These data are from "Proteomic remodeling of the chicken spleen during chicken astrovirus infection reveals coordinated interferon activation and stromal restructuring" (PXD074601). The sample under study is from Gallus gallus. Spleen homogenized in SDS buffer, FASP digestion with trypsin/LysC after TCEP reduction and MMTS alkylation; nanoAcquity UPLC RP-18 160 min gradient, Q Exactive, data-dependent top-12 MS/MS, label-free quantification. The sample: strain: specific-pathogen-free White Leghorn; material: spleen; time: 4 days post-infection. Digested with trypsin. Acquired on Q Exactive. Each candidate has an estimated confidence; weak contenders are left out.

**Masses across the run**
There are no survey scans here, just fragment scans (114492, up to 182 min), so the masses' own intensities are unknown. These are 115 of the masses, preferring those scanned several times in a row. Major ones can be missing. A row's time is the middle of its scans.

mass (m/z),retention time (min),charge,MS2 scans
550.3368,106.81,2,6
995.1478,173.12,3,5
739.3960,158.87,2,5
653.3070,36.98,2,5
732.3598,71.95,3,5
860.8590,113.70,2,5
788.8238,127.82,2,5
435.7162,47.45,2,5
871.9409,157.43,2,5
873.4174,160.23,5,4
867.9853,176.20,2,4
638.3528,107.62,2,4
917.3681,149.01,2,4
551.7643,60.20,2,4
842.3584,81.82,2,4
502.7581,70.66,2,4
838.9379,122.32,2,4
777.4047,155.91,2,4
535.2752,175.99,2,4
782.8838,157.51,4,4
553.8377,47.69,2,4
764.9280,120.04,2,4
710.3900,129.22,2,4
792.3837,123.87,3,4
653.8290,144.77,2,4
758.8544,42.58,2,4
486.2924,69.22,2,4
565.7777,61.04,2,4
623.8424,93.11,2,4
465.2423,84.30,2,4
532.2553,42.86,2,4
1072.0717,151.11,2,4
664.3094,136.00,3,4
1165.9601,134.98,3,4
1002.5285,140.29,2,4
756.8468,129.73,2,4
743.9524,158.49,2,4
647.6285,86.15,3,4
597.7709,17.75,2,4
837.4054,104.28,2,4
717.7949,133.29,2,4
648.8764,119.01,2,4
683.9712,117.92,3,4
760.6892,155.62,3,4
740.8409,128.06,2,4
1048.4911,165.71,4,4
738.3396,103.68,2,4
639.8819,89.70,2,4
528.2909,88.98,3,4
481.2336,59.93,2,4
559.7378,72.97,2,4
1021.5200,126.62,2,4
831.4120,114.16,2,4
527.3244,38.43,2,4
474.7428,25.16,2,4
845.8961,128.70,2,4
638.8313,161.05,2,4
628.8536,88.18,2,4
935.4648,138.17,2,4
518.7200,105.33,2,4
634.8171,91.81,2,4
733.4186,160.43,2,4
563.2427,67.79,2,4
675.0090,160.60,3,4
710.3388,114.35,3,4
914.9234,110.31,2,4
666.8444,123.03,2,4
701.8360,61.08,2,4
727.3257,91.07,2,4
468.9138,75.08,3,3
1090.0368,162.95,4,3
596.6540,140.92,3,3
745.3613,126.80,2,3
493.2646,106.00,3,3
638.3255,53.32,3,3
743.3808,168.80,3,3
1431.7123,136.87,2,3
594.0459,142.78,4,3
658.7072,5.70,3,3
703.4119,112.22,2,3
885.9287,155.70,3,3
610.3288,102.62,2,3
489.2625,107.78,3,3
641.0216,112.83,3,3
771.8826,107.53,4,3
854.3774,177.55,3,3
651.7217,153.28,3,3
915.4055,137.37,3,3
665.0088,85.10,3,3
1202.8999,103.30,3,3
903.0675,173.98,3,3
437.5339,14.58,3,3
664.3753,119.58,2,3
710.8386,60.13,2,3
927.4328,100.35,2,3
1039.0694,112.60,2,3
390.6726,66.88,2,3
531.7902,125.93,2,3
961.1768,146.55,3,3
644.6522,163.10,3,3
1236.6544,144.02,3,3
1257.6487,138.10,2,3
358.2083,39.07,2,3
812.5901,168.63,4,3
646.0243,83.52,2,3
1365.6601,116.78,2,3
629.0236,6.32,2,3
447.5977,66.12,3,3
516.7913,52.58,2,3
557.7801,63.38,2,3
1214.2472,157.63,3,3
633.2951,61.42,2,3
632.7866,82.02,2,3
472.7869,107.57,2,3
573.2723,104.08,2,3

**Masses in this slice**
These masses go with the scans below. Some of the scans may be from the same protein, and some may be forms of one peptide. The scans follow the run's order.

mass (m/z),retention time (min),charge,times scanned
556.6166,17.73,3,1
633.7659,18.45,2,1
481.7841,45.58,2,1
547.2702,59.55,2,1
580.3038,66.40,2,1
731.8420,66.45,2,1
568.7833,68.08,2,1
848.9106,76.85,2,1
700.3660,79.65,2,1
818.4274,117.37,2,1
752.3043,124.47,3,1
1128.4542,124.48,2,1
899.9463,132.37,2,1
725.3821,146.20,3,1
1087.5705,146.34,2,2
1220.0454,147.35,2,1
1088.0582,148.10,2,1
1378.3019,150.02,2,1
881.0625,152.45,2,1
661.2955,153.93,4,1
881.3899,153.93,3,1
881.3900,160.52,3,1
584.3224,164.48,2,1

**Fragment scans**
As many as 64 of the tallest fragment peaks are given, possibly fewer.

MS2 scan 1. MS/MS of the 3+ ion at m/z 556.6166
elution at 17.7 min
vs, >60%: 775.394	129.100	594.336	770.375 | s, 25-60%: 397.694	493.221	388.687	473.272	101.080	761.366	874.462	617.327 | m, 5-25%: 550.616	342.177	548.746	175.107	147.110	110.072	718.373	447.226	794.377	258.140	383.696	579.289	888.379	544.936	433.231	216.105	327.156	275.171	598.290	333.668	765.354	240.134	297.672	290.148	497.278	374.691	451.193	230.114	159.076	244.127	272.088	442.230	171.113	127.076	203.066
Peak labels: 147.11 = y1 +K, 275.17 = y2 +Q, 473.27 = y4 +PT, 617.33 = y6 +GS, 718.37 = y7 +T, 775.39 = y8 +G, 874.46 = y9 +V, 770.38 = y15++, 442.23 = b4, 579.29 = b5 +H, 290.15 = b5++, 333.67 = b6++ +S, 794.38 = b7 +Q, 397.69 = b7++, 447.23 = b8++ +V, 598.29 = b12++, 761.37 = b15++ +PTQ, 388.69 = b7-H2O++, 550.62 = precursor-H2O+++, 159.08 = int GT, 230.11 = int TQ, 451.19 = int PTDH, 110.07 = H immonium
Rank 1: KPTDHSQVGTGSPTQK
Confidence: 0.99
Protein: MICAL like 2 (MICALL2, A0A8V0ZAV0)

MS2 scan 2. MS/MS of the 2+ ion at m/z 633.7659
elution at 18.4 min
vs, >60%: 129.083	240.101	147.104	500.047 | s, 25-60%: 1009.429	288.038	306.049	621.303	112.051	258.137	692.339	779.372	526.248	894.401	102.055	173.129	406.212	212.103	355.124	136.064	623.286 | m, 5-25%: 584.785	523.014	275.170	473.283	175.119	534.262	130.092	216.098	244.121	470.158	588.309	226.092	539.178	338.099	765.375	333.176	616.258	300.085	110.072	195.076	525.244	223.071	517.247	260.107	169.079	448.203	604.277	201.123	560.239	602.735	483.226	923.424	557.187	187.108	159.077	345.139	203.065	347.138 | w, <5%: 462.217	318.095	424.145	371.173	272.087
Peak labels: 275.17 = y2 +QK, 406.21 = y3 +M, 621.30 = y5 +SQ, 692.34 = y6 +A, 779.37 = y7 +S, 894.40 = y8 +D, 1009.43 = y9 +D, 517.25 = y4-NH3, 604.28 = y5-NH3, 560.24 = y10-H2O++, 240.10 = b2-H2O, 355.12 = b3-H2O, 470.16 = b4-H2O, 557.19 = b5-H2O, 102.06 = a1, 345.14 = a3, 300.09 = int DDS-H2O, 318.10 = int DDS, 347.14 = int SQM
Rank 1: EQDDSASQMQK
Confidence: 0.99
Protein: Myotubularin-related protein 12 (MTMR12, F1NQP5)

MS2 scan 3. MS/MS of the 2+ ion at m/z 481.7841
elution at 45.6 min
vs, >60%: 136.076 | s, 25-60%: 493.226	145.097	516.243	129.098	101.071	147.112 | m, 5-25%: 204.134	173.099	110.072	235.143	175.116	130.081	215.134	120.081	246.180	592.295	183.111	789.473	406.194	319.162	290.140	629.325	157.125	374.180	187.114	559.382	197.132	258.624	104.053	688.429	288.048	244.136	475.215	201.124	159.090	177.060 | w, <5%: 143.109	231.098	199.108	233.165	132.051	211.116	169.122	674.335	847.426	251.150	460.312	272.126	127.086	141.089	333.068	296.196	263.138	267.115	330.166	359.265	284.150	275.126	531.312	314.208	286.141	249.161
Peak labels: 147.11 = y1 +K, 246.18 = y2 +V, 359.27 = y3 +L, 460.31 = y4 +T, 559.38 = y5 +V, 688.43 = y6 +E, 789.47 = y7 +T, 145.10 = a2
Rank 1: TATEVTLVK picked at isotope +1
Confidence: 0.95
Protein: MICAL like 2 (MICALL2, A0A8V0ZAV0)

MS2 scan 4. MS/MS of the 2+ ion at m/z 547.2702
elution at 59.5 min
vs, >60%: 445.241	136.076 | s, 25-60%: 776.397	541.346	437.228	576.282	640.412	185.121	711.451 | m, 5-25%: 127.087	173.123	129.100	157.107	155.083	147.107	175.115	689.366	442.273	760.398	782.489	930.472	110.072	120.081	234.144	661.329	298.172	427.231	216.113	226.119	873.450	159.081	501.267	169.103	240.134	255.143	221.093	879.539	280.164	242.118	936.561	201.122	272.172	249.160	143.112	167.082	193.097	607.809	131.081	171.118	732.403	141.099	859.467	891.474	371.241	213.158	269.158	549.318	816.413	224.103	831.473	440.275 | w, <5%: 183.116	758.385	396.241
Peak labels: 234.14 = y2 +SK, 445.24 = y5 +PGG, 576.28 = y6 +M, 689.37 = y7 +L, 776.40 = y8 +S, 873.45 = y9 +P, 437.23 = y9++, 930.47 = y10 +G, 221.09 = b2 +YG, 427.23 = y5-H2O, 758.39 = y8-H2O, 193.10 = a2, 136.08 = Y immonium
Rank 1: YGPSLMPGGSK
Confidence: 0.99
Protein: 6-phosphogluconate dehydrogenase, decarboxylating (PGD, A0A8V0YZ27)

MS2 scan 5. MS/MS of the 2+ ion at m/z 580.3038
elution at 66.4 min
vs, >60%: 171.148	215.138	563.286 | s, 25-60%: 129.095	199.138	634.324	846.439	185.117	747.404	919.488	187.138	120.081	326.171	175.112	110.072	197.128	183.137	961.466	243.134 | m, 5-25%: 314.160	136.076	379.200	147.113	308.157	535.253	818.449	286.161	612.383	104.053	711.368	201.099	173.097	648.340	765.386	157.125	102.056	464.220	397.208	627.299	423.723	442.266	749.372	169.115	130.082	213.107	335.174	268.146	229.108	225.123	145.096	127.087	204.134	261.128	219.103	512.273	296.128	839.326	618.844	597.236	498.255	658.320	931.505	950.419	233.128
Peak labels: 147.11 = y1 +K, 204.13 = y2 +G, 335.17 = y3 +M, 464.22 = y4 +E, 535.25 = y5 +A, 648.34 = y6 +L, 846.44 = y8 +PT, 423.72 = y8++, 961.47 = y9 +D, 512.27 = b5, 171.15 = a2, 102.06 = E immonium, 104.05 = M immonium
Rank 1: VVDPTLAEMGK
Confidence: 0.99
Protein: Pyridoxal-dependent decarboxylase domain-containing protein 1 (PDXDC1, A0A1D5PXN7)

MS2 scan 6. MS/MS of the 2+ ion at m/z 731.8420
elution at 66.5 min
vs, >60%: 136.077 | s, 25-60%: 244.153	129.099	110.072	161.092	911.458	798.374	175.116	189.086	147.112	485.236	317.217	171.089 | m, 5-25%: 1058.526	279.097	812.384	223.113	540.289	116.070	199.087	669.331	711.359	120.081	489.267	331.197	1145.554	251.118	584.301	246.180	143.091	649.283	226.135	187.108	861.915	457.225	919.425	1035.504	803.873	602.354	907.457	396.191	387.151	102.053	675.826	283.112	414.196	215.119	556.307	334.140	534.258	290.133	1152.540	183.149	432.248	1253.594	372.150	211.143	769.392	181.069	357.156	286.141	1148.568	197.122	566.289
Peak labels: 175.12 = y1 +R, 540.29 = y4 +HID, 669.33 = y5 +E, 798.37 = y6 +E, 911.46 = y7 +I, 1058.53 = y8 +F, 1145.55 = y9 +S, 387.15 = b4-H2O, 102.05 = a1, 189.09 = a2, 290.13 = a3, 110.07 = H immonium, 120.08 = F immonium
Rank 1: ESTSFIEEHIDR
Confidence: 0.99
Protein: VPS33B late endosome and lysosome associated (VPS33B, A0A3S5ZPB6)

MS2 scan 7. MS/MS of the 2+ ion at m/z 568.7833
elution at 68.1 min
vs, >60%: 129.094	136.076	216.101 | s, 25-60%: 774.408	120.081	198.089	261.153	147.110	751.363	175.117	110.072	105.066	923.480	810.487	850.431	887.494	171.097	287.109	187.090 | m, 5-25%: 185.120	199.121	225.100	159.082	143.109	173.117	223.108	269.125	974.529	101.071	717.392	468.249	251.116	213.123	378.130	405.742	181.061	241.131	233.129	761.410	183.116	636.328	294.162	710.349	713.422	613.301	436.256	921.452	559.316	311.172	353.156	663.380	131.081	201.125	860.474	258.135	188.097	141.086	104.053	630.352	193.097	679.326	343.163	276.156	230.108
Peak labels: 147.11 = y1 +K, 261.15 = y2 +N, 636.33 = y5 +DFI, 751.36 = y6 +D, 850.43 = y7 +V, 921.45 = y8 +A, 216.10 = b3 +AGS, 198.09 = b3-H2O, 269.13 = b4-H2O, 101.07 = a2, 378.13 = int DDF, 120.08 = F immonium
Rank 1: AGSAVDDFINK
Confidence: 0.99
Protein: 6-phosphogluconate dehydrogenase, decarboxylating (PGD, A0A8V0YZ27)

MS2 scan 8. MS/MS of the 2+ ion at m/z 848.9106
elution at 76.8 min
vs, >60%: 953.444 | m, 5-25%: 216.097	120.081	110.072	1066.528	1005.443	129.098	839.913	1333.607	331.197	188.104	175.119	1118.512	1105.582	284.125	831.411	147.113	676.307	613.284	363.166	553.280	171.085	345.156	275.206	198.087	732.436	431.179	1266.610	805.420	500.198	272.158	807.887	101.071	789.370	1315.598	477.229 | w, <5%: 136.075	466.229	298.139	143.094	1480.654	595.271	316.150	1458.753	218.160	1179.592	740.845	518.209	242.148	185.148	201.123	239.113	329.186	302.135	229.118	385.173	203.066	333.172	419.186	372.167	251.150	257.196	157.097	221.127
Peak labels: 175.12 = y1 +R, 553.28 = y5, 953.44 = y9, 477.23 = y9++, 1066.53 = y10 +L, 203.07 = b2 +DS, 302.14 = b3 +V, 431.18 = b4 +E, 518.21 = b5 +S, 284.13 = b3-H2O, 500.20 = b5-H2O, 613.28 = b6-H2O, 839.91 = precursor-H2O++, 201.12 = int SL, 229.12 = int VE, 298.14 = int SVE-H2O, 316.15 = int SVE, 110.07 = H immonium
Rank 1: DSVESLLPSTDSHGPR
Confidence: 0.99
Protein: Gasdermin pore forming domain-containing protein (RCJMB04_34p8, Q5ZHP1)

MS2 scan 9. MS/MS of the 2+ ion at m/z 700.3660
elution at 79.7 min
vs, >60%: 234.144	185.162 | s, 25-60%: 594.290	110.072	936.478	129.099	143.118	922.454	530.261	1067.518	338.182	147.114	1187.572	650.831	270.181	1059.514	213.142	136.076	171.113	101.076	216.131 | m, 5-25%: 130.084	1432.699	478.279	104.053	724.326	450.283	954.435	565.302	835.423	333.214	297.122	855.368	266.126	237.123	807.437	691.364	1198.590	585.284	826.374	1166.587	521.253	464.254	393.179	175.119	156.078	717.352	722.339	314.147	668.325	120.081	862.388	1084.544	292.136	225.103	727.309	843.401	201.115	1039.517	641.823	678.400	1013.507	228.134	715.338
Peak labels: 147.11 = y1 +K, 234.14 = y2 +S, 333.21 = y3 +V, 464.25 = y4 +M, 722.34 = y6 +EE, 835.42 = y7 +L, 922.45 = y8 +S, 1059.51 = y9 +H, 530.26 = y9++, 1187.57 = y11 +GA, 594.29 = y11++, 650.83 = y12++ +I, 270.18 = b3 +VIG, 478.28 = b5 +AH, 678.40 = b7 +SL, 807.44 = b8 +E, 936.48 = b9 +E, 1067.52 = b10 +M, 1166.59 = b11 +V, 521.25 = y9-H2O++, 585.28 = y11-H2O++, 641.82 = y12-H2O++, 185.16 = a2, 450.28 = a5, 1039.52 = a10, 691.36 = precursor-H2O++, 143.12 = int IG-CO, 171.11 = int IG, 266.13 = int GAH, 338.18 = int HSL, 104.05 = M immonium, 110.07 = H immonium
Rank 1: VIGAHSLEEMVSK
Confidence: 0.99
Protein: 6-phosphogluconate dehydrogenase, decarboxylating (PGD, A0A8V0YZ27)

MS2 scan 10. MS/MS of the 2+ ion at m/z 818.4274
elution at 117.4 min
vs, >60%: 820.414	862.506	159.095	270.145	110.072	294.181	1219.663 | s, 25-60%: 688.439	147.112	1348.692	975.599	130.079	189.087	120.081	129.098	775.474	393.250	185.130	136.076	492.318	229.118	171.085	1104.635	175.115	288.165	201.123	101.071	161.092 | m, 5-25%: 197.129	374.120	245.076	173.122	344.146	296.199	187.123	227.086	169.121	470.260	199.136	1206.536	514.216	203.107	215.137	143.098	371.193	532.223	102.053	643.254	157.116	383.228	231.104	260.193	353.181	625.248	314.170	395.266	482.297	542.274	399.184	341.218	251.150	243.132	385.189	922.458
Peak labels: 147.11 = y1 +K, 294.18 = y2 +F, 393.25 = y3 +V, 492.32 = y4 +V, 688.44 = y6 +PV, 775.47 = y7 +S, 862.51 = y8 +S, 975.60 = y9 +L, 1104.64 = y10 +E, 1219.66 = y11 +D, 1348.69 = y12 +E, 189.09 = b2 +TS, 532.22 = b5 +VED, 270.15 = b3-H2O, 399.18 = b4-H2O, 514.22 = b5-H2O, 643.25 = b6-H2O, 161.09 = a2, 197.13 = int PV, 201.12 = int LS, 229.12 = int VE, 245.08 = int ED, 296.20 = int PVV, 344.15 = int VED, 371.19 = int SSPV, 374.12 = int EDE, 383.23 = int SPVV, 395.27 = int PVVV, 120.08 = F immonium
Rank 1: TSVEDELSSPVVVFK
Confidence: 0.99
Protein: Pyridoxal-dependent decarboxylase domain-containing protein 1 (PDXDC1, A0A1D5PXN7)

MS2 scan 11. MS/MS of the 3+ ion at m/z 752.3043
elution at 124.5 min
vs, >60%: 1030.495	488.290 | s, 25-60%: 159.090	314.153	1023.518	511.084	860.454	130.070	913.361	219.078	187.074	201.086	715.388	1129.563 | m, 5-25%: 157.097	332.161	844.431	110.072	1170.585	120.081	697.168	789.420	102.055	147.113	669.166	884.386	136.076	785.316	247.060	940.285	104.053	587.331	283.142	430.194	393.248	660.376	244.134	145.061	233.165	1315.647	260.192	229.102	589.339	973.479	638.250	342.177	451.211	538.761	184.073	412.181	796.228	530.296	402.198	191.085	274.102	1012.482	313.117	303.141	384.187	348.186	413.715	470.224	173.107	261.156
Peak labels: 147.11 = y1 +K, 393.25 = y3 +FV, 587.33 = y5 +GH, 715.39 = y7 +GA, 844.43 = y8 +E, 973.48 = y9 +E, 1030.50 = y10 +G, 1129.56 = y11 +V, 1315.65 = y12 +W, 913.36 = y16++, 157.10 = b2 +VG, 430.19 = b5 +SGE, 413.72 = y8-H2O++, 1012.48 = y10-H2O, 283.14 = b4-H2O, 412.18 = b5-H2O, 402.20 = a5, 274.10 = int SGE, 511.08 = int PC(mmts)C(mmts)D, 796.23 = int PC(mmts)C(mmts)DWV, 102.06 = E immonium, 110.07 = H immonium, 120.08 = F immonium, 159.09 = W immonium
Rank 1: VGSGEPC(mmts)C(mmts)DWVGEEGAGHFVK
Confidence: 0.99
Protein: 6-phosphogluconate dehydrogenase, decarboxylating (PGD, A0A8V0YZ27)

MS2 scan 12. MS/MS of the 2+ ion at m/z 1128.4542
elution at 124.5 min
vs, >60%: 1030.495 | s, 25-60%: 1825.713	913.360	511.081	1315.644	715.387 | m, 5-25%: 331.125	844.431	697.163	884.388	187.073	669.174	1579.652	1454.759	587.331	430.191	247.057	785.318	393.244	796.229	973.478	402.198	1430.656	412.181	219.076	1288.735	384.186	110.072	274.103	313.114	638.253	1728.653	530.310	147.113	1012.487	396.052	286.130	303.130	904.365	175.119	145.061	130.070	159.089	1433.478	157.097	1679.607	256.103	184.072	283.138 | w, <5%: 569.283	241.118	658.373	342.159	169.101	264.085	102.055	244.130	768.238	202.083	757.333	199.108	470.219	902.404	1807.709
Peak labels: 147.11 = y1 +K, 393.24 = y3 +FV, 530.31 = y4 +H, 587.33 = y5 +G, 658.37 = y6 +A, 715.39 = y7 +G, 844.43 = y8 +E, 973.48 = y9 +E, 1030.50 = y10 +G, 1315.64 = y12 +WV, 1430.66 = y13 +D, 1579.65 = y14 +C(mmts), 1728.65 = y15 +C(mmts), 1825.71 = y16 +P, 913.36 = y16++, 157.10 = b2 +VG, 244.13 = b3 +S, 430.19 = b5 +GE, 1012.49 = y10-H2O, 1807.71 = y16-H2O, 904.37 = y16-H2O++, 283.14 = b4-H2O, 412.18 = b5-H2O, 402.20 = a5, 145.06 = int GS, 184.07 = int GSG-H2O, 187.07 = int GE, 202.08 = int GSG, 247.06 = int PC(mmts), 274.10 = int SGE, 331.13 = int GSGE, 342.16 = int GHF, 396.05 = int PC(mmts)C(mmts), 511.08 = int PC(mmts)C(mmts)D, 697.16 = int PC(mmts)C(mmts)DW, 796.23 = int PC(mmts)C(mmts)DWV, 102.06 = E immonium, 110.07 = H immonium, 159.09 = W immonium
Rank 1: VGSGEPC(mmts)C(mmts)DWVGEEGAGHFVK picked at isotope +1
Confidence: 0.99
Protein: 6-phosphogluconate dehydrogenase, decarboxylating (PGD, A0A8V0YZ27)

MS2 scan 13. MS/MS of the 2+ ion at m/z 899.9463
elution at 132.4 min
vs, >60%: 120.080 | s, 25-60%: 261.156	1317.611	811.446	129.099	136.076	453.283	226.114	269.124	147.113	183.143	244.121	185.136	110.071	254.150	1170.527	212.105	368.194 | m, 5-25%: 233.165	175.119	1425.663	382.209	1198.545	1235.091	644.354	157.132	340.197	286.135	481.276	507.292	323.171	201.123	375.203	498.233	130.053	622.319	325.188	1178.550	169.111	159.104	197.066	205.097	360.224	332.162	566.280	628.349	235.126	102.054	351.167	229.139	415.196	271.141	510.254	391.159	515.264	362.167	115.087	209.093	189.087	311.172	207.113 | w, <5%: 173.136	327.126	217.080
Peak labels: 147.11 = y1 +K, 261.16 = y2 +N, 360.22 = y3 +V, 507.29 = y4 +F, 622.32 = y5 +D, 1317.61 = y11, 325.19 = b3 +LPN, 382.21 = b4 +G, 481.28 = b5 +V, 628.35 = b6 +F, 453.28 = a5, 269.12 = int PNG, 271.14 = int NGV, 368.19 = int PNGV, 391.16 = int FQD, 515.26 = int PNGVF, 102.05 = E immonium, 120.08 = F immonium
Rank 1: LPNGVFGSEFQDFVNK picked at isotope +1
Confidence: 0.99
Protein: Dual specificity mitogen-activated protein kinase kinase 1 (MAP2K1, A0A8V0ZBN6)

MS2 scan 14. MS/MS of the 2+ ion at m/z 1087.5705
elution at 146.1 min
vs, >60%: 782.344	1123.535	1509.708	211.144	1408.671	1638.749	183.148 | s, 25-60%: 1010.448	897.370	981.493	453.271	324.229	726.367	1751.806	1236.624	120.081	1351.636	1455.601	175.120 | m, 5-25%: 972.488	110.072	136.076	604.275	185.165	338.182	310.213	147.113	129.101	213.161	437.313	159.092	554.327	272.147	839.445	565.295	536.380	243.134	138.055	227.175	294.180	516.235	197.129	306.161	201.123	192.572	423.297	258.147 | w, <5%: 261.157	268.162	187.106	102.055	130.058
Peak labels: 175.12 = y1 +R, 338.18 = y2 +Y, 782.34 = y7, 897.37 = y8 +D, 1010.45 = y9 +I, 1123.54 = y10 +I, 1236.62 = y11 +I, 1351.64 = y12 +D, 1408.67 = y13 +G, 1509.71 = y14 +T, 1638.75 = y15 +E, 981.49 = y18++ +PLL, 213.16 = b2 +LV, 310.21 = b3 +P, 423.30 = b4 +L, 536.38 = b5 +L, 972.49 = y18-H2O++, 185.17 = a2, 183.15 = int PL-CO, 197.13 = int VP, 211.14 = int PL, 227.18 = int LL, 243.13 = int LE, 324.23 = int PLL, 453.27 = int PLLE, 102.06 = E immonium, 136.08 = Y immonium
Rank 1: LVPLLETGDIIIDGGNSEYR
Confidence: 0.99
Protein: 6-phosphogluconate dehydrogenase, decarboxylating (PGD, A0A8V0YZ27)

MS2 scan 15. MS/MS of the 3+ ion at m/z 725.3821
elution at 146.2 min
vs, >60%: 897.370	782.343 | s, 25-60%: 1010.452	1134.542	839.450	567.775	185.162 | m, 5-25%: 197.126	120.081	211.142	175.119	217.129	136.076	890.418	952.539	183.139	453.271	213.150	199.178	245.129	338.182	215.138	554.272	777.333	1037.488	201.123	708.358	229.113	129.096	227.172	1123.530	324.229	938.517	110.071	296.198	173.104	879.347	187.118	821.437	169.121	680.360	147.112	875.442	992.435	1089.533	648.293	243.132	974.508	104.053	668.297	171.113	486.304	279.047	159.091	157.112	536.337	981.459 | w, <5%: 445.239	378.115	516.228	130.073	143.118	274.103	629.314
Same neutral mass as scan 14, at another charge and at about the same time. The peaks in common include scan 14's y1, y2, y7, y8, y9 and y10.
Peak labels: 175.12 = y1 +R, 338.18 = y2 +Y, 668.30 = y5 +NSE, 782.34 = y7 +GG, 897.37 = y8 +D, 1010.45 = y9 +I, 1123.53 = y10 +I, 938.52 = b9, 992.44 = y9-H2O, 185.16 = a2, 274.10 = int TGD, 324.23 = int PLL, 453.27 = int PLLE, 136.08 = Y immonium
Rank 1: LVPLLETGDIIIDGGNSEYR
Confidence: 0.90
Protein: 6-phosphogluconate dehydrogenase, decarboxylating (PGD, A0A8V0YZ27)
Likely interfering peptide: LTVPFLEQC(mmts)PVR (2+), giving 215.14 = b2, 648.29 = y5, 777.33 = y6, 890.42 = y7, 1037.49 = y8, 1134.54 = y9

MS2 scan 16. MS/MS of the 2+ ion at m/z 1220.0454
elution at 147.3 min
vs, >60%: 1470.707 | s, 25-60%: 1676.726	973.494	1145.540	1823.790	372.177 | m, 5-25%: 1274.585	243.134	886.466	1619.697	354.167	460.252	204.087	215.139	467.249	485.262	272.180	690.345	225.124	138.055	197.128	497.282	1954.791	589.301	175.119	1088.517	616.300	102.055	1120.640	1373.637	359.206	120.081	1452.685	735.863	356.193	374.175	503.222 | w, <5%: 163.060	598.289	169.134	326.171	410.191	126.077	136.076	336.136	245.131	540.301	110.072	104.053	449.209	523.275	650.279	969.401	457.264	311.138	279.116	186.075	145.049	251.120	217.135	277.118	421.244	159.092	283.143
Peak labels: 175.12 = y1 +R, 359.21 = y3 +SP, 460.25 = y4 +T, 589.30 = y5 +E, 690.35 = y6 +T, 886.47 = y8 +PV, 973.49 = y9 +S, 1088.52 = y10 +D, 1145.54 = y11 +G, 1274.59 = y12 +E, 1373.64 = y13 +V, 1470.71 = y14 +P, 735.86 = y14++, 1619.70 = y15 +C(mmts), 1676.73 = y16 +G, 1823.79 = y17 +F, 243.13 = b2 +EL, 372.18 = b3 +E, 485.26 = b4 +L, 616.30 = b5 +M, 969.40 = b8 +FGC(mmts), 1452.69 = y14-H2O, 225.12 = b2-H2O, 354.17 = b3-H2O, 467.25 = b4-H2O, 598.29 = b5-H2O, 102.06 = a1, 215.14 = a2, 457.26 = a4, 169.13 = int PV-CO, 197.13 = int PV, 217.14 = int LM-CO, 245.13 = int LM, 251.12 = int MF-CO, 279.12 = int MF, 326.17 = int PVE, 336.14 = int MFG, 374.18 = int ELM, 104.05 = M immonium, 120.08 = F immonium
Rank 1: ELELMFGC(mmts)PVEGDSPVTETSPR
Confidence: 0.99
Protein: Dual specificity mitogen-activated protein kinase kinase 1 (MAP2K1, A0A8V0ZBN6)

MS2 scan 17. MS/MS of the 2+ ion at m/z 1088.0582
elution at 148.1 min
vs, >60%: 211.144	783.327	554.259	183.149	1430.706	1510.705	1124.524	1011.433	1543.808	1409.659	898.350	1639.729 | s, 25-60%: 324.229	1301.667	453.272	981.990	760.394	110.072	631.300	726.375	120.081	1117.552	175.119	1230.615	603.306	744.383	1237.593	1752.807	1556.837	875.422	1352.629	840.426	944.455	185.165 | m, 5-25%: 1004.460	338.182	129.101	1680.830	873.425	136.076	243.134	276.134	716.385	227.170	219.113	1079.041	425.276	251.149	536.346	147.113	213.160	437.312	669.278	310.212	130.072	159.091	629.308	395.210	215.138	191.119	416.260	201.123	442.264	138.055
Compared with scan 14, this peptide measures about 0.98 Da heavier. The peaks in common include scan 14's b2, b3, y1 and y2. Shifted by that mass: scan 14's y7 to 783.33, y8 to 898.35, y9 to 1011.43, y10 to 1124.52, y11 to 1237.59.
Peak labels: 175.12 = y1 +R, 338.18 = y2 +Y, 554.26 = y4 +SE, 669.28 = y5 +N(deam), 783.33 = y7 +GG, 898.35 = y8 +D, 1011.43 = y9 +I, 1124.52 = y10 +I, 1237.59 = y11 +I, 1352.63 = y12 +D, 1409.66 = y13 +G, 1510.71 = y14 +T, 1639.73 = y15 +E, 1752.81 = y16 +L, 981.99 = y18++ +PL, 213.16 = b2 +LV, 310.21 = b3 +P, 185.17 = a2, 1079.04 = precursor-H2O++, 183.15 = int PL-CO, 211.14 = int PL, 215.14 = int LE-CO, 243.13 = int LE, 324.23 = int PLL, 453.27 = int PLLE, 136.08 = Y immonium
Rank 1: LVPLLETGDIIIDGGN(deam)SEYR
Confidence: 0.98
Protein: 6-phosphogluconate dehydrogenase, decarboxylating (PGD, A0A8V0YZ27)

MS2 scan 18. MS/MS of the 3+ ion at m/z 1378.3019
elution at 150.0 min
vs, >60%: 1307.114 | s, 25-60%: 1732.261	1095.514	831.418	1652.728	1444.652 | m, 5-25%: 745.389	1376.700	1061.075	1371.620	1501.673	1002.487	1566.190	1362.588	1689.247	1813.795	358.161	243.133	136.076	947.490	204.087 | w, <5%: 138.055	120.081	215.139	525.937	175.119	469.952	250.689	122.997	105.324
Peak labels: 175.12 = y1 +R, 947.49 = y8, 745.39 = y13++, 831.42 = y15++ +GD, 1002.49 = y19++, 1095.51 = y21++ +GE, 1307.11 = y24++ +PYY, 1371.62 = y25++ +E, 243.13 = b2 +LE, 358.16 = b3 +D, 215.14 = a2, 120.08 = F immonium, 136.08 = Y immonium
Rank 1: LEDFYSASSELFEPYYGEGGIDGDGDITRPENITAFR picked at isotope +2
Confidence: 0.90
Protein: Cap-specific mRNA (nucleoside-2'-O-)-methyltransferase 1 (CMTR1, A0A8V0ZDM0)

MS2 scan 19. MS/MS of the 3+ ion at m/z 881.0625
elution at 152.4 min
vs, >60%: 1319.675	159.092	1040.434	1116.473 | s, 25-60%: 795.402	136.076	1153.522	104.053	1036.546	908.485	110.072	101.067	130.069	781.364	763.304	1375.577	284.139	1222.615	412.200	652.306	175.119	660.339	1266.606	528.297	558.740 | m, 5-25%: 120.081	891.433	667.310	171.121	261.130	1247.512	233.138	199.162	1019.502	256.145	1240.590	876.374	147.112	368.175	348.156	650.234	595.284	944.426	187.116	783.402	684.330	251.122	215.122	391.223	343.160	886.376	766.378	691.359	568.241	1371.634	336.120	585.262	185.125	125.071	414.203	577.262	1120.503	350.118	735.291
Peak labels: 147.11 = y1 +K, 528.30 = y4 +HLM, 691.36 = y5 +Y, 891.43 = y7 +EA, 1040.43 = y8 +C(mmts), 1153.52 = y9 +I, 577.26 = y9++, 1266.61 = y10 +L, 368.18 = b3 +MVH, 781.36 = b7, 944.43 = b8 +Y, 1116.47 = b10 +GD, 558.74 = b10++, 1247.51 = b11 +M, 1375.58 = b12 +Q, 261.13 = y2-NH3, 336.12 = int YGD, 104.05 = M immonium, 110.07 = H immonium, 136.08 = Y immonium
Rank 1: MVHNGIEYGDMQLIC(mmts)EAYHLMK
Confidence: 0.99
Protein: 6-phosphogluconate dehydrogenase, decarboxylating (PGD, A0A8V0YZ27)

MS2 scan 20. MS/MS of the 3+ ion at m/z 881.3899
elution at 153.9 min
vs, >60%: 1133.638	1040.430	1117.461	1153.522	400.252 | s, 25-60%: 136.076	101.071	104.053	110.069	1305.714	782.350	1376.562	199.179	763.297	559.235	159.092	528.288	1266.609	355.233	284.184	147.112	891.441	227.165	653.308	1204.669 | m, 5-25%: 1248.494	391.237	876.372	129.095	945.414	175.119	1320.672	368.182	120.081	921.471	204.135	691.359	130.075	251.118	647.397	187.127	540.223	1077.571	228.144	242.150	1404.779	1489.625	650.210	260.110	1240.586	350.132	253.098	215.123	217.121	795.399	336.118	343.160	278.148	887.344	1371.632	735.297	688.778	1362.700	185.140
Relative to scan 19, the neutral mass is about 0.98 Da heavier. Recurring here: scan 19's y1, y4, y5, y7, y8, y9 and y10. Moved by the same mass, divided by the ion's charge: scan 19's b7 to 782.35, b8 to 945.41, b10 to 1117.46, b10++ to 559.24, b11 to 1248.49.
Peak labels: 147.11 = y1 +K, 278.15 = y2 +M, 391.24 = y3 +L, 528.29 = y4 +H, 691.36 = y5 +Y, 891.44 = y7 +EA, 1040.43 = y8 +C(mmts), 1153.52 = y9 +I, 1266.61 = y10 +L, 540.22 = b5, 653.31 = b6 +I, 782.35 = b7 +E, 945.41 = b8 +Y, 1117.46 = b10 +GD, 559.24 = b10++, 1248.49 = b11 +M, 1376.56 = b12 +Q, 688.78 = b12++, 1489.63 = b13 +L, 876.37 = b15++ +IC(mmts), 242.15 = int QL, 336.12 = int YGD, 350.13 = int EYG, 355.23 = int QLI, 101.07 = Q immonium, 104.05 = M immonium, 110.07 = H immonium, 136.08 = Y immonium
Rank 1: MVHN(deam)GIEYGDMQLIC(mmts)EAYHLMK
Confidence: 0.95
Protein: 6-phosphogluconate dehydrogenase, decarboxylating (PGD, A0A8V0YZ27)

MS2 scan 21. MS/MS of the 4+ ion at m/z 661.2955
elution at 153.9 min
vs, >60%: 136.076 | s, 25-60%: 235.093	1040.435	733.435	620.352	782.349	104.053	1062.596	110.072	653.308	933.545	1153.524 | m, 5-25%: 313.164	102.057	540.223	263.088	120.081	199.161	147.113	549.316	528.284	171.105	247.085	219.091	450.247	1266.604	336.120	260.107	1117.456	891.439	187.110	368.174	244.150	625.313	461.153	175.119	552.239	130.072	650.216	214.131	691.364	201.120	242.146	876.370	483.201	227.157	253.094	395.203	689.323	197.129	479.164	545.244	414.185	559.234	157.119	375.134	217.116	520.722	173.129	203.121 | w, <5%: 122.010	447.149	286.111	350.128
Same neutral mass as scan 20, in a different charge state and at about the same time. The peaks in common include scan 20's b10++, b15++, y1, y5, y7, y8, y9 and y10.
Peak labels: 147.11 = y1 +K, 691.36 = y5, 891.44 = y7 +EA, 1040.44 = y8 +C(mmts), 520.72 = y8++, 1153.52 = y9 +I, 1266.60 = y10 +L, 368.17 = b3 +MVH, 483.20 = b4 +N(deam), 540.22 = b5 +G, 653.31 = b6 +I, 782.35 = b7 +E, 1117.46 = b10 +YGD, 559.23 = b10++, 876.37 = b15++, 689.32 = y11-NH3++, 203.12 = a2, 625.31 = a6, 235.09 = int IC(mmts)-CO, 253.09 = int HN(deam), 260.11 = int MQ, 263.09 = int IC(mmts), 336.12 = int YGD, 375.13 = int DMQ, 104.05 = M immonium, 110.07 = H immonium, 136.08 = Y immonium
Rank 1: MVHN(deam)GIEYGDMQLIC(mmts)EAYHLMK
Confidence: 0.98
Protein: 6-phosphogluconate dehydrogenase, decarboxylating (PGD, A0A8V0YZ27)

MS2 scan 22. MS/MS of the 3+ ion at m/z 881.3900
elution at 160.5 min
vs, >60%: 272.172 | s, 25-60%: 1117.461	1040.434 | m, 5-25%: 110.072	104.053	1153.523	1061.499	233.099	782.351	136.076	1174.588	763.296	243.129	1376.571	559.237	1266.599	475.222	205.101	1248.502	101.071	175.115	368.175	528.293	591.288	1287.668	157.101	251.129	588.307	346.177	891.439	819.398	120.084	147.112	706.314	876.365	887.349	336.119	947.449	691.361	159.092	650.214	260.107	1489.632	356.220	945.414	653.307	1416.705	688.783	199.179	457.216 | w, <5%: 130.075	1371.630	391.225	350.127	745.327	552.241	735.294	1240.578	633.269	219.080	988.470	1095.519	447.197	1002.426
The same precursor as scan 20, but 7 min later. The peaks in common include that scan's b15++, y1, y4, y5, y7, y8, y9 and y10.
Peak labels: 147.11 = y1 +K, 528.29 = y4 +HLM, 691.36 = y5 +Y, 891.44 = y7 +EA, 1040.43 = y8 +C(mmts), 1153.52 = y9 +I, 1266.60 = y10 +L, 368.18 = b3 +MVH, 653.31 = b6 +N(deam)GI, 782.35 = b7 +E, 945.41 = b8 +Y, 1002.43 = b9 +G, 1117.46 = b10 +D, 559.24 = b10++, 1248.50 = b11 +M, 1376.57 = b12 +Q, 688.78 = b12++, 1489.63 = b13 +L, 745.33 = b13++, 876.37 = b15++ +IC(mmts), 233.10 = b4-H2O++, 260.11 = int MQ, 336.12 = int YGD, 101.07 = Q immonium, 104.05 = M immonium, 110.07 = H immonium, 136.08 = Y immonium
Rank 1: MVHN(deam)GIEYGDMQLIC(mmts)EAYHLMK
Confidence: 0.95
Protein: 6-phosphogluconate dehydrogenase, decarboxylating (PGD, A0A8V0YZ27)

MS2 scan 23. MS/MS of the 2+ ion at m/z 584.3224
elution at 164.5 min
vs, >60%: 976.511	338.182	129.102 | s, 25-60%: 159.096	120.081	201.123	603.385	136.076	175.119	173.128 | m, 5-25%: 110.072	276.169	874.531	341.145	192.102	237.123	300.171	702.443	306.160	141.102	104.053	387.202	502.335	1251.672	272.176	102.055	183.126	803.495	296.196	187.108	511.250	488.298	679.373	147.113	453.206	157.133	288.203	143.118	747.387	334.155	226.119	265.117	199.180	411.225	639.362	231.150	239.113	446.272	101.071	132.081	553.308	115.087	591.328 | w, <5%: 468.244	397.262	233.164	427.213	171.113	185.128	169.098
Peak labels: none made
Rank 1: not identified

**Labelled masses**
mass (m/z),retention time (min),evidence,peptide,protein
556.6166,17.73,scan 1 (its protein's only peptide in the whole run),KPTDHSQVGTGSPTQK,MICALL2 (rests on one peptide)
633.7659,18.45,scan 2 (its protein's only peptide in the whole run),EQDDSASQMQK,MTMR12 (rests on one peptide)
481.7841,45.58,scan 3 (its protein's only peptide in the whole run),TATEVTLVK picked at isotope +1,MICALL2 (rests on one peptide)
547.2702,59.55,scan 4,YGPSLMPGGSK,PGD
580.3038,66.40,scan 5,VVDPTLAEMGK,PDXDC1
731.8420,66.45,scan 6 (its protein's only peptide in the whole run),ESTSFIEEHIDR,VPS33B (rests on one peptide)
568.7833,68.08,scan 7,AGSAVDDFINK,PGD
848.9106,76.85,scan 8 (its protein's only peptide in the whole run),DSVESLLPSTDSHGPR,Gasdermin pore forming domain-containing protein (Q5ZHP1) (rests on one peptide)
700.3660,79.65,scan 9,VIGAHSLEEMVSK,PGD
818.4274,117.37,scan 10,TSVEDELSSPVVVFK,PDXDC1
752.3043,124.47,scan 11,VGSGEPC(mmts)C(mmts)DWVGEEGAGHFVK,PGD
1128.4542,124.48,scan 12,VGSGEPC(mmts)C(mmts)DWVGEEGAGHFVK picked at isotope +1,PGD
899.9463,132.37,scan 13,LPNGVFGSEFQDFVNK picked at isotope +1,MAP2K1
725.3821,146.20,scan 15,LVPLLETGDIIIDGGNSEYR,PGD
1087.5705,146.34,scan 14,LVPLLETGDIIIDGGNSEYR,PGD
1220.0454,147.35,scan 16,ELELMFGC(mmts)PVEGDSPVTETSPR,MAP2K1
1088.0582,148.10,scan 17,LVPLLETGDIIIDGGN(deam)SEYR,PGD
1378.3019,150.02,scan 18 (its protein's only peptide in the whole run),LEDFYSASSELFEPYYGEGGIDGDGDITRPENITAFR picked at isotope +2,CMTR1 (rests on one peptide)
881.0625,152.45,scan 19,MVHNGIEYGDMQLIC(mmts)EAYHLMK,PGD
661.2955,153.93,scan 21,MVHN(deam)GIEYGDMQLIC(mmts)EAYHLMK,PGD
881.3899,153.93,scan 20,MVHN(deam)GIEYGDMQLIC(mmts)EAYHLMK,PGD
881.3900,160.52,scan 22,MVHN(deam)GIEYGDMQLIC(mmts)EAYHLMK,PGD
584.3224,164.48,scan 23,not assigned,-

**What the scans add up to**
- Scans 1 and 3: 2 peptides of MICAL like 2 (MICALL2, A0A8V0ZAV0). These scans cover residues 384-392 and 520-535 of its 798 residues.
- Scans 4, 7, 9, 11, 12, 14, 15, 17, 19, 20, 21 and 22: 6 peptides of 6-phosphogluconate dehydrogenase, decarboxylating (PGD, A0A8V0YZ27). These scans cover residues 110-122, 135-165, 195-205 and 222-264 of its 541 residues.
- Scans 5 and 10: 2 peptides of Pyridoxal-dependent decarboxylase domain-containing protein 1 (PDXDC1, A0A1D5PXN7). These scans cover residues 8-18 and 380-394 of its 791 residues.
- Scans 13 and 16: 2 peptides of Dual specificity mitogen-activated protein kinase kinase 1 (MAP2K1, A0A8V0ZBN6). These scans cover residues 328-349 and 385-400 of its 453 residues.